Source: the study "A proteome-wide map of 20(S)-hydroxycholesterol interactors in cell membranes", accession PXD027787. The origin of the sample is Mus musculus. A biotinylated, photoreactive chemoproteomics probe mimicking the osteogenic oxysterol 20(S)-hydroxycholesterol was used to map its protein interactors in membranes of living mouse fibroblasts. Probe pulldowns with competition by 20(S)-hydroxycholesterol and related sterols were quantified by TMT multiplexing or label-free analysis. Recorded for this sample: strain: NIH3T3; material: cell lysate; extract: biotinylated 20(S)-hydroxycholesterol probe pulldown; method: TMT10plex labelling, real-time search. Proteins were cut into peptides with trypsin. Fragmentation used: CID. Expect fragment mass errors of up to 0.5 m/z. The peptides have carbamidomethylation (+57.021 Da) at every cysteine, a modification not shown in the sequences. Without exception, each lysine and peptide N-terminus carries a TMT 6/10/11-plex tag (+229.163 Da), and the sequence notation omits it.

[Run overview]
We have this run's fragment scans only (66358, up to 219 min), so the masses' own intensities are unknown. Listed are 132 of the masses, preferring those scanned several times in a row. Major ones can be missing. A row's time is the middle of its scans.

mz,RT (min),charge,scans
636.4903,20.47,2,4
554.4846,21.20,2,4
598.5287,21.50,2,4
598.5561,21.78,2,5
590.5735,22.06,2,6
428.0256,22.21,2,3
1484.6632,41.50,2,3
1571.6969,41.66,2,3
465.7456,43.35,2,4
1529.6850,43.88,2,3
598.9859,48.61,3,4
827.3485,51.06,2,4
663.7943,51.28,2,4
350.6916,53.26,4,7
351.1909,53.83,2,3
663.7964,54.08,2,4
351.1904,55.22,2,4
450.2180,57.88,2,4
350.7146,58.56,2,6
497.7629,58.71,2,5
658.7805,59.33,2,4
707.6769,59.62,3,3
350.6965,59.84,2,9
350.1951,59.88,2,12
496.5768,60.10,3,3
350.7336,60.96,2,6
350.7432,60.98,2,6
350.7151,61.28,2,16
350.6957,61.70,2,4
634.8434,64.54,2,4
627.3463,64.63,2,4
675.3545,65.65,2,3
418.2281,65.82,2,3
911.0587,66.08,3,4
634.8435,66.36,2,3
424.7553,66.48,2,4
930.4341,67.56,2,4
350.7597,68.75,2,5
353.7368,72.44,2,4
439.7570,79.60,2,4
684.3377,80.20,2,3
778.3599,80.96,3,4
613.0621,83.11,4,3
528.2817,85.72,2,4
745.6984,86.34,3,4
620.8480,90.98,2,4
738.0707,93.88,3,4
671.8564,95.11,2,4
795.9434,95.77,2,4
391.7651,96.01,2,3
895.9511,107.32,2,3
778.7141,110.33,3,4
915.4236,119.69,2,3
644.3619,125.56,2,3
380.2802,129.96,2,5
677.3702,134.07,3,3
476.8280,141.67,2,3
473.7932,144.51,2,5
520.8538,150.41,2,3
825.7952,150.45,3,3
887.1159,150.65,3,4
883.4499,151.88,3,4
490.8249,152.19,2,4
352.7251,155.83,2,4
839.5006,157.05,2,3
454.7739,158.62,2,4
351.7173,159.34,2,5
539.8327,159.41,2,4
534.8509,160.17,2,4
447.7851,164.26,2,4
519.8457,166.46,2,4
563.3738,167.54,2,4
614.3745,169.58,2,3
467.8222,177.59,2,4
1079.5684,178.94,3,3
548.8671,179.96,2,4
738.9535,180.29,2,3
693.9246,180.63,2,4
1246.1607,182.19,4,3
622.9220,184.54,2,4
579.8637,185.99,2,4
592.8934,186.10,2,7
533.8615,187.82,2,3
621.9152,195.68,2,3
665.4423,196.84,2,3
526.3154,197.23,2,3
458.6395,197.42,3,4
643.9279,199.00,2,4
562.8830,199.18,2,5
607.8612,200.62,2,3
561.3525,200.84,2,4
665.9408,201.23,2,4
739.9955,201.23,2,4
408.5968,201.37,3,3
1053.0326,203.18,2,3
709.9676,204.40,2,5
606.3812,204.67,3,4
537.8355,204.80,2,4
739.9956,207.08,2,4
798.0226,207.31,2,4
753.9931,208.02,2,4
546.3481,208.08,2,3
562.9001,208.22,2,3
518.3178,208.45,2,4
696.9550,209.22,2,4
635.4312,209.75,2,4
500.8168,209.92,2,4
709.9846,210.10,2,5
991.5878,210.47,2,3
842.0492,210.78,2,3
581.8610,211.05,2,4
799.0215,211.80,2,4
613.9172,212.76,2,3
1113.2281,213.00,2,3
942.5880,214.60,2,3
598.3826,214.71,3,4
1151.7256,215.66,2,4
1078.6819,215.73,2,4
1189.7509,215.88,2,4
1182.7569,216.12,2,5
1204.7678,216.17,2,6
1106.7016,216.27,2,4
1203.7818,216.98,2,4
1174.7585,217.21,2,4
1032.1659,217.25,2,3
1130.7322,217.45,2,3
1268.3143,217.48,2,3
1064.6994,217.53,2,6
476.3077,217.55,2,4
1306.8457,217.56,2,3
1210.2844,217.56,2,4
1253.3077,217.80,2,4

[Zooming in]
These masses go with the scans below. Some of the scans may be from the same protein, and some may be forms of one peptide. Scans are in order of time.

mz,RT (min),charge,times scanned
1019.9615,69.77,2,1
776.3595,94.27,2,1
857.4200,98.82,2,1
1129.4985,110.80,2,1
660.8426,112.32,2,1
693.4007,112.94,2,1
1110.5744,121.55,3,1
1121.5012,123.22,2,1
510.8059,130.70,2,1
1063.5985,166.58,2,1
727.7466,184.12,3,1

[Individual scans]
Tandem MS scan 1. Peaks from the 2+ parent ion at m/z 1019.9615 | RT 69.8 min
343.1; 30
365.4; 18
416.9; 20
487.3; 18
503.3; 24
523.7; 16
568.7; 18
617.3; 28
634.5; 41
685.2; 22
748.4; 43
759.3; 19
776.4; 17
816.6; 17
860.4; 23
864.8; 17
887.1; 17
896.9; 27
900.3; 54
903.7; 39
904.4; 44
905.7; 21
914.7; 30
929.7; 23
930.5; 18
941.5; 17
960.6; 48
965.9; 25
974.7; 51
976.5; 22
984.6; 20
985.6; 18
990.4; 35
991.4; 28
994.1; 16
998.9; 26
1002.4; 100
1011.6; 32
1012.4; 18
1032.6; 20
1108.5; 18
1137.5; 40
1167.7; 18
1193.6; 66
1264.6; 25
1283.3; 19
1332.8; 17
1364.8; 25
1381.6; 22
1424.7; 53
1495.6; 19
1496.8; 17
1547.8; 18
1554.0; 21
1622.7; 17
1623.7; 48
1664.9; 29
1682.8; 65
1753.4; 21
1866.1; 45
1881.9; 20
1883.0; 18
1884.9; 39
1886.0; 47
Best candidate: QEECACESSALQGAGGR (prob. 90%)
Source protein: Protrudin (Zfyve27, Q3TXX3)
Assigned peaks:
* 365.4 = y8++
* 816.6 = y9
* 903.7 = y10
* 1032.6 = y11
* 487.3 = b2
* 776.4 = b4
* 1381.6 = b10
* 1622.7 = b12
* 343.1 = y4-NH3
* 759.3 = b4-NH3
* 990.4 = b6-NH3
* 748.4 = a4
* 1108.5 = a7
* 991.4 = b6-NH3 isotope

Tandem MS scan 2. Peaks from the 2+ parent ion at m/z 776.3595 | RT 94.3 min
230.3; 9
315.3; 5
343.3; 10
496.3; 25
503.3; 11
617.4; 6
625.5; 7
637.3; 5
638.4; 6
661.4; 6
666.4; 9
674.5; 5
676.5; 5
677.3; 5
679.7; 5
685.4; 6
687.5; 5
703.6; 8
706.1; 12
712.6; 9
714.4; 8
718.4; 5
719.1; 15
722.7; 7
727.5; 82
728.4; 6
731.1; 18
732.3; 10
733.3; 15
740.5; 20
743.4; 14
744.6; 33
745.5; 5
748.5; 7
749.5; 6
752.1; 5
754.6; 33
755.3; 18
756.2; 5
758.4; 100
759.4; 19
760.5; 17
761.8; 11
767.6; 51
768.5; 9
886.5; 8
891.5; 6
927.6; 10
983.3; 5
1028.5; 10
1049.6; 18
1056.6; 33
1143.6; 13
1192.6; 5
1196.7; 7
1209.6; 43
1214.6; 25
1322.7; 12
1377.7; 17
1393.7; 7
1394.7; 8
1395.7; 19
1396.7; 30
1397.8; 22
Best candidate: LCYTCESAYR (prob. 99%)
Source protein: Protrudin (Zfyve27, Q3TXX3)
Assigned peaks:
* 496.3 = y4
* 625.5 = y5
* 886.5 = y7
* 1049.6 = y8
* 1209.6 = y9
* 343.3 = b1
* 503.3 = b2
* 666.4 = b3
* 927.6 = b5
* 1056.6 = b6
* 1143.6 = b7
* 1214.6 = b8
* 1377.7 = b9
* 1192.6 = y9-NH3
* 1196.7 = b8-H2O
* 315.3 = a1
* 638.4 = a3

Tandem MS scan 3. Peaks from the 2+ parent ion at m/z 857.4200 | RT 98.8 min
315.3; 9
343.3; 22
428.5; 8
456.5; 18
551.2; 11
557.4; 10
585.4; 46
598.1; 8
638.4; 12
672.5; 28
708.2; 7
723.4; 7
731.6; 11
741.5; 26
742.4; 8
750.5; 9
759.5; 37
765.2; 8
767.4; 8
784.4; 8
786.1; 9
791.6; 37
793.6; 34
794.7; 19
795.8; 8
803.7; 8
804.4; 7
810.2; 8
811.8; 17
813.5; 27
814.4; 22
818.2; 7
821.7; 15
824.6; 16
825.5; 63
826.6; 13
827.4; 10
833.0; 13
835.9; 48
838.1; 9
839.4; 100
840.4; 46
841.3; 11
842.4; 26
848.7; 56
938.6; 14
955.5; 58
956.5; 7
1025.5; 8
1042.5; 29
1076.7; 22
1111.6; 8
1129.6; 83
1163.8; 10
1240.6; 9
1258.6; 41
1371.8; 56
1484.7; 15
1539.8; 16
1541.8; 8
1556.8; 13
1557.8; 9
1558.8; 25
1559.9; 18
Best candidate: LLESSPGYSCSER (prob. 99%)
Source protein: Integral membrane protein GPR180 (Gpr180, Q8BPS4)
Assigned peaks:
* 551.2 = y4
* 638.4 = y5
* 955.5 = y8
* 1042.5 = y9
* 1129.6 = y10
* 1258.6 = y11
* 1371.8 = y12
* 343.3 = b1
* 456.5 = b2
* 585.4 = b3
* 672.5 = b4
* 759.5 = b5
* 1076.7 = b8
* 1163.8 = b9
* 1539.8 = b12
* 784.4 = y6-NH3
* 1025.5 = y9-NH3
* 1111.6 = y10-H2O
* 1240.6 = y11-H2O
* 741.5 = b5-H2O
* 315.3 = a1
* 428.5 = a2
* 557.4 = a3
* 731.6 = a5
* 848.7 = precursor-H2O++
* 742.4 = b5-H2O isotope
* 956.5 = y8 isotope

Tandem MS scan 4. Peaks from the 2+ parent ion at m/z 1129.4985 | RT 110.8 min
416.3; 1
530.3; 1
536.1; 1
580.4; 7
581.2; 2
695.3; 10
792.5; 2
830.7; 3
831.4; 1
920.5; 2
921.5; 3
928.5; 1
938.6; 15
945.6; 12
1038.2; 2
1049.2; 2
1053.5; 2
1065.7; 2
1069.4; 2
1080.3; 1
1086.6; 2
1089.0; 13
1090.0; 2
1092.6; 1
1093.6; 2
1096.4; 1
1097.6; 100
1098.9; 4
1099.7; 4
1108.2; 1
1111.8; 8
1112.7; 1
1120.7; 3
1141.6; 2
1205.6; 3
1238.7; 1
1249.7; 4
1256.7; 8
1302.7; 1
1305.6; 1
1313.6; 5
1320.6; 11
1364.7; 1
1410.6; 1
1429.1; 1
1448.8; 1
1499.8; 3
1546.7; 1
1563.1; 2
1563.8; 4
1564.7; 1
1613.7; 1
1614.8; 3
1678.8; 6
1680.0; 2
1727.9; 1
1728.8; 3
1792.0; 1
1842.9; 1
Best candidate: WNGNEDM[Oxidation]IDQDDLYER (prob. 99%)
Source protein: Prenylcysteine oxidase 1 (Pcyox1, Q9CQF9)
Assigned peaks:
* 580.4 = y4
* 695.3 = y5
* 938.6 = y7
* 1053.5 = y8
* 1313.6 = y10
* 1728.8 = y14
* 945.6 = b6
* 1205.6 = b8
* 1320.6 = b9
* 1563.8 = b11
* 1678.8 = b12
* 921.5 = y7-NH3
* 1302.7 = b9-H2O
* 1120.7 = precursor-H2O++
* 581.2 = y4 isotope
* 1564.7 = b11 isotope

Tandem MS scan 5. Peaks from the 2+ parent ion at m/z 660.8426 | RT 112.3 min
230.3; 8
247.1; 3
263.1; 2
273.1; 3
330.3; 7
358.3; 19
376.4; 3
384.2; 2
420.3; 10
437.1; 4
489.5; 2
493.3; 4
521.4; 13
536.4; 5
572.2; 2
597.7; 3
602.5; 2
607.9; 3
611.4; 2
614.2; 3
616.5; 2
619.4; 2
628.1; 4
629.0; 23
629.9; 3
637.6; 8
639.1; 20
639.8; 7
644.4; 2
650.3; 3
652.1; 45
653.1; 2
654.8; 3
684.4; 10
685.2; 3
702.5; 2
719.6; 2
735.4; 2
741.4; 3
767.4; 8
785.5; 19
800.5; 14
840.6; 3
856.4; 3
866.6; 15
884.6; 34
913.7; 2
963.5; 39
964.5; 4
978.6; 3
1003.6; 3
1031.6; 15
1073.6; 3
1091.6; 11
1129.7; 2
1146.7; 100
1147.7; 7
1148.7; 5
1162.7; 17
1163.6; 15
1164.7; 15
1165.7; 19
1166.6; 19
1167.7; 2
Best candidate: QYYTVFDR (prob. 99%)
Source protein: Pepsin A (PGA, P00791, Sus scrofa), a common contaminant
Assigned peaks:
* 437.1 = y3
* 536.4 = y4
* 800.5 = y6
* 963.5 = y7
* 358.3 = b1
* 521.4 = b2
* 684.4 = b3
* 785.5 = b4
* 884.6 = b5
* 1031.6 = b6
* 1146.7 = b7
* 273.1 = y2-NH3
* 420.3 = y3-NH3
* 619.4 = y5-H2O
* 767.4 = b4-H2O
* 866.6 = b5-H2O
* 1129.7 = b7-NH3
* 330.3 = a1
* 493.3 = a2
* 1003.6 = a6
* 652.1 = precursor-H2O++
* 685.2 = b3 isotope
* 964.5 = y7 isotope
* 1147.7 = b7 isotope

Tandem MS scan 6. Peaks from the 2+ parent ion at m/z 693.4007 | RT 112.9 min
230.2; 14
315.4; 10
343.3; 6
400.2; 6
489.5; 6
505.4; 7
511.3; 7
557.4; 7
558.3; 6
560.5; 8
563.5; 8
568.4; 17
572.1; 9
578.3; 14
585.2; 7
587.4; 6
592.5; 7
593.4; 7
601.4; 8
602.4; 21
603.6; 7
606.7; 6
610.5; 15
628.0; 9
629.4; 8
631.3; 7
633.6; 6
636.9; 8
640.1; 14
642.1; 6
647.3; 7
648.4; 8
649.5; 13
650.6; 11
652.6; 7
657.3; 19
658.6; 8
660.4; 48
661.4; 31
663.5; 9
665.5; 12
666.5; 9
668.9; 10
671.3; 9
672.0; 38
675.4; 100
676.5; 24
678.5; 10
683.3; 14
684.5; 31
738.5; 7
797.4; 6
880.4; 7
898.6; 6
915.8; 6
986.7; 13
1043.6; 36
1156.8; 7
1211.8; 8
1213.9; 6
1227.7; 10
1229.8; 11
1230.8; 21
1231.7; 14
Best candidate: LGVPEGASASIR (prob. 65%) or LQSLPEGSLGR (prob. 10%)
The evidence is split between these peptides.
Source protein: Uncharacterized protein (2010016I18Rik, Q3V2Y2), if the peptide is right
Assigned peaks, taking the likeliest candidate:
* 661.4 = y7
* 986.7 = y10
* 1043.6 = y11
* 343.3 = b1
* 400.2 = b2
* 1211.8 = b11
* 587.4 = y6-NH3
* 578.3 = b4-H2O
* 315.4 = a1
* 568.4 = a4
* 684.5 = precursor-H2O++

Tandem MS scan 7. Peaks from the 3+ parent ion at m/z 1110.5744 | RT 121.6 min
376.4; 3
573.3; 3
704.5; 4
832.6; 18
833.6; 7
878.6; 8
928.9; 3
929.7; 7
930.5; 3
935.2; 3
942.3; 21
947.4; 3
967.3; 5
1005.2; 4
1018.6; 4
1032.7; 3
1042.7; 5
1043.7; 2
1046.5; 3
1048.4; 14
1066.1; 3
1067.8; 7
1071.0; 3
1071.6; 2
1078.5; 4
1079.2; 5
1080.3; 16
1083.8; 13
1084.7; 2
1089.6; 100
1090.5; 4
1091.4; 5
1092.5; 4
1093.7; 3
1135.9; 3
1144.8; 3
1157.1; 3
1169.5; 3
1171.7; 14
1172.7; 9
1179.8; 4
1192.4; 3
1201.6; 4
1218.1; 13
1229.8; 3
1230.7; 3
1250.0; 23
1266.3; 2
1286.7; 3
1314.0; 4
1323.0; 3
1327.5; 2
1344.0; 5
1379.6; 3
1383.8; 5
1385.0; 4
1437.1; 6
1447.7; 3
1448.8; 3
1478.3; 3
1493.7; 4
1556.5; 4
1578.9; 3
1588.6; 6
Best candidate: DVELNELEPEKQPM[Oxidation]NAADGAAAGEK (prob. 99%)
Source protein: Amino acid transporter heavy chain SLC3A2 (Slc3a2, P10852)
Assigned peaks:
* 376.4 = y1
* 704.5 = y5
* 832.6 = y7
* 1018.6 = y9
* 1089.6 = y10
* 1447.7 = y13
* 967.3 = y15++
* 1080.3 = y17++
* 1144.8 = y18++
* 573.3 = b3
* 1042.7 = b7
* 1171.7 = b8
* 942.3 = b12++
* 1250.0 = b18++
* 833.6 = y7 isotope
* 1043.7 = b7 isotope
* 1090.5 = y10 isotope
* 1172.7 = b8 isotope
* 1448.8 = y13 isotope

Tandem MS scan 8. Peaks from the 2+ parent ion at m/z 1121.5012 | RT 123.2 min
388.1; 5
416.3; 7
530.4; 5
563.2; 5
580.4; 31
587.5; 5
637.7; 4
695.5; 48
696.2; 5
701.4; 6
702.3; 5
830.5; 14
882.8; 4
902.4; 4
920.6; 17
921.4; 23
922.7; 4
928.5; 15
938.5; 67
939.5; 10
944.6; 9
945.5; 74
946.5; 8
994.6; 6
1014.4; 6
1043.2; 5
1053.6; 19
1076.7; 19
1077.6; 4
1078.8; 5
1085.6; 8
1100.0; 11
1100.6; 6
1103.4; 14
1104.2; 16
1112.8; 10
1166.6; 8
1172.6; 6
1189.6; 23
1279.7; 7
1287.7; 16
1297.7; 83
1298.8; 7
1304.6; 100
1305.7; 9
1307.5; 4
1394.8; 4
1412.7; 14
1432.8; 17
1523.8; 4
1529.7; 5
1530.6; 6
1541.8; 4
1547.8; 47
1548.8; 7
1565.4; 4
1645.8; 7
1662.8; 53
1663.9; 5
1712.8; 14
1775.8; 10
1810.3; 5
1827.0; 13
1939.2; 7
Against scan 4, the neutral mass is about 15.99 Da lighter. Recurring here: scan 4's b6, y4, y5, y7 and y8. Shifted by that mass: that scan's b8 to 1189.6, b9 to 1304.6, b11 to 1547.8, b12 to 1662.8, y10 to 1297.7.
Best candidate: WNGNEDMIDQDDLYER (prob. 99%)
Source protein: Prenylcysteine oxidase 1 (Pcyox1, Q9CQF9)
Assigned peaks:
* 580.4 = y4
* 695.5 = y5
* 938.5 = y7
* 1053.6 = y8
* 1166.6 = y9
* 1297.7 = y10
* 1412.7 = y11
* 1541.8 = y12
* 1712.8 = y14
* 1827.0 = y15
* 416.3 = b1
* 530.4 = b2
* 587.5 = b3
* 701.4 = b4
* 830.5 = b5
* 945.5 = b6
* 1076.7 = b7
* 1189.6 = b8
* 1304.6 = b9
* 1432.8 = b10
* 1547.8 = b11
* 1662.8 = b12
* 1775.8 = b13
* 920.6 = y7-H2O
* 921.4 = y7-NH3
* 1279.7 = y10-H2O
* 1394.8 = y11-H2O
* 1523.8 = y12-H2O
* 928.5 = b6-NH3
* 1172.6 = b8-NH3
* 1287.7 = b9-NH3
* 1529.7 = b11-H2O
* 1530.6 = b11-NH3
* 1645.8 = b12-NH3
* 1112.8 = precursor-H2O++
* 939.5 = y7 isotope
* 946.5 = b6 isotope
* 1077.6 = b7 isotope
* 1298.8 = y10 isotope
* 1305.7 = b9 isotope
* 1548.8 = b11 isotope
* 1663.9 = b12 isotope

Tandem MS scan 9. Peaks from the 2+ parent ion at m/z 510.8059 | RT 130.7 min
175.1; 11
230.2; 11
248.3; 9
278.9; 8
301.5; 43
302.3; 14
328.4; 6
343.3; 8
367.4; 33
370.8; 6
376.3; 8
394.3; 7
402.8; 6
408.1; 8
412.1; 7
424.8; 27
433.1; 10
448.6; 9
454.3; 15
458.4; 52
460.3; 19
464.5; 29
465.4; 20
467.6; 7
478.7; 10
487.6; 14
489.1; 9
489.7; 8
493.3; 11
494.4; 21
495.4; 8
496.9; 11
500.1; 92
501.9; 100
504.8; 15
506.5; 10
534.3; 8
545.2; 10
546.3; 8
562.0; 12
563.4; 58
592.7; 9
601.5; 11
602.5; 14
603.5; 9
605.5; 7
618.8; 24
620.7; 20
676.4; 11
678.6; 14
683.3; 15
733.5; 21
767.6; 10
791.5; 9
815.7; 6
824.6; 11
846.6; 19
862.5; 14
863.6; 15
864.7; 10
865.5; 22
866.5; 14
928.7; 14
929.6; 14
Best candidate: IDFAGLR (prob. 98%)
Source protein: Slit homolog 2 protein (Slit2, Q9R1B9)
Assigned peaks:
* 175.1 = y1
* 563.4 = y5
* 343.3 = b1
* 458.4 = b2
* 605.5 = b3
* 676.4 = b4
* 733.5 = b5
* 846.6 = b6
* 328.4 = y3-NH3
* 501.9 = precursor-H2O++

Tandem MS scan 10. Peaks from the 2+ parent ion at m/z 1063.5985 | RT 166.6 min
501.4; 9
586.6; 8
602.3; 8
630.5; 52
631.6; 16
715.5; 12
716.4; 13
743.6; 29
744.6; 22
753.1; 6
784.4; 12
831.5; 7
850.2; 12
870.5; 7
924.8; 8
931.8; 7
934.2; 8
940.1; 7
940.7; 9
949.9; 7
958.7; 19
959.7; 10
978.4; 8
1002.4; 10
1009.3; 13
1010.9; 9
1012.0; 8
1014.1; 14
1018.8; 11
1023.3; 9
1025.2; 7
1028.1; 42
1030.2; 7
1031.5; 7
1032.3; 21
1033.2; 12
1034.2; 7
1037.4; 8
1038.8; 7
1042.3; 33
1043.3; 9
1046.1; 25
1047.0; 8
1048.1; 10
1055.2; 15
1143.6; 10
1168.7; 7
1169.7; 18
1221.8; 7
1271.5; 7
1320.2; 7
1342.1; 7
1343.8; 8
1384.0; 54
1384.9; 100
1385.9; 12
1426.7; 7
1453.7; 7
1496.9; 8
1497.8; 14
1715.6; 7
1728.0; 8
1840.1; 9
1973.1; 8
Best candidate: GLTEIPTNLPETITEIR (prob. 90%)
Source protein: Slit homolog 2 protein (Slit2, Q9R1B9)
Assigned peaks:
* 631.6 = y5
* 958.7 = y8
* 1384.0 = y12
* 1496.9 = y13
* 1840.1 = y16
* 630.5 = b4
* 743.6 = b5
* 940.7 = y8-H2O
* 1038.8 = b8-NH3
* 501.4 = b3 or y4-NH3
* 715.5 = y6-NH3 or a5
* 959.7 = y8 isotope

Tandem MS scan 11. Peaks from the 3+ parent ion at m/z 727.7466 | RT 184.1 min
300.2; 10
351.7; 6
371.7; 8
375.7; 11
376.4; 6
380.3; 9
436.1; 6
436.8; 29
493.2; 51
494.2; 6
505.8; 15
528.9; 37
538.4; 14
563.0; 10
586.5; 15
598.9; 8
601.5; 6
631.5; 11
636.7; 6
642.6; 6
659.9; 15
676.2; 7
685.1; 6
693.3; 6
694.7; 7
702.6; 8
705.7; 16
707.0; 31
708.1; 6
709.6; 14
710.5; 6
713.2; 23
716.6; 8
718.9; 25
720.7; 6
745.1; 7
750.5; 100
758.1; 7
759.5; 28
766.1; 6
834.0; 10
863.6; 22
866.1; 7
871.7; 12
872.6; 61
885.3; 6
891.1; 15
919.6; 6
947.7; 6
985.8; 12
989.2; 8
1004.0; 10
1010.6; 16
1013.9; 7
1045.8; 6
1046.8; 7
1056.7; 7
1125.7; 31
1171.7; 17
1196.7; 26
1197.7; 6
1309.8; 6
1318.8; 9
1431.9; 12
Best candidate: SVSQAGLLADFIPDHLLR (prob. 99%)
Source protein: Amino acid transporter heavy chain SLC3A2 (Slc3a2, P10852)
Assigned peaks:
* 538.4 = y4
* 750.5 = y6
* 375.7 = y6++
* 863.6 = y7
* 1010.6 = y8
* 505.8 = y8++
* 1125.7 = y9
* 1196.7 = y10
* 598.9 = y10++
* 1309.8 = y11
* 631.5 = b4
* 759.5 = b6
* 380.3 = b6++
* 872.6 = b7
* 436.8 = b7++
* 985.8 = b8
* 1056.7 = b9
* 528.9 = b9++
* 1171.7 = b10
* 586.5 = b10++
* 1318.8 = b11
* 659.9 = b11++
* 1431.9 = b12
* 716.6 = b12++
* 891.1 = b15++
* 947.7 = b16++
* 1004.0 = b17++
* 1197.7 = y10 isotope

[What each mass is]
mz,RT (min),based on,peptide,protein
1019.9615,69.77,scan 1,QEECACESSALQGAGGR,Zfyve27
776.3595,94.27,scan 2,LCYTCESAYR,Zfyve27
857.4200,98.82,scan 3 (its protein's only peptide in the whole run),LLESSPGYSCSER,Gpr180 (rests on one peptide)
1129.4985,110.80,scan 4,WNGNEDM[Oxidation]IDQDDLYER,Pcyox1
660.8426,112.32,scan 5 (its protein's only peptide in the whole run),QYYTVFDR,"PGA of Sus scrofa, a contaminant (rests on one peptide)"
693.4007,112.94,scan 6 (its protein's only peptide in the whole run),LGVPEGASASIR (uncertain),"Uncharacterized protein (Q3V2Y2), if the peptide is right (rests on one peptide)"
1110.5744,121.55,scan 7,DVELNELEPEKQPM[Oxidation]NAADGAAAGEK,Slc3a2
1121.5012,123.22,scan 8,WNGNEDMIDQDDLYER,Pcyox1
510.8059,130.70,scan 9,IDFAGLR,Slit2
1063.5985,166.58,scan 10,GLTEIPTNLPETITEIR,Slit2
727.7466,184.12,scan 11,SVSQAGLLADFIPDHLLR,Slc3a2

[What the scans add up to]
- Scans 1 and 2: 2 peptides of Protrudin (Zfyve27, Q3TXX3). These scans cover residues 168-177 and 243-259 of its 415 residues.
- Scans 7 and 11: 2 peptides of Amino acid transporter heavy chain SLC3A2 (Slc3a2, P10852). These scans cover residues 11-35 and 328-345 of its 526 residues.
- Scans 9 and 10: 2 peptides of Slit homolog 2 protein (Slit2, Q9R1B9). These scans cover residues 73-79 and 290-306 of its 1521 residues.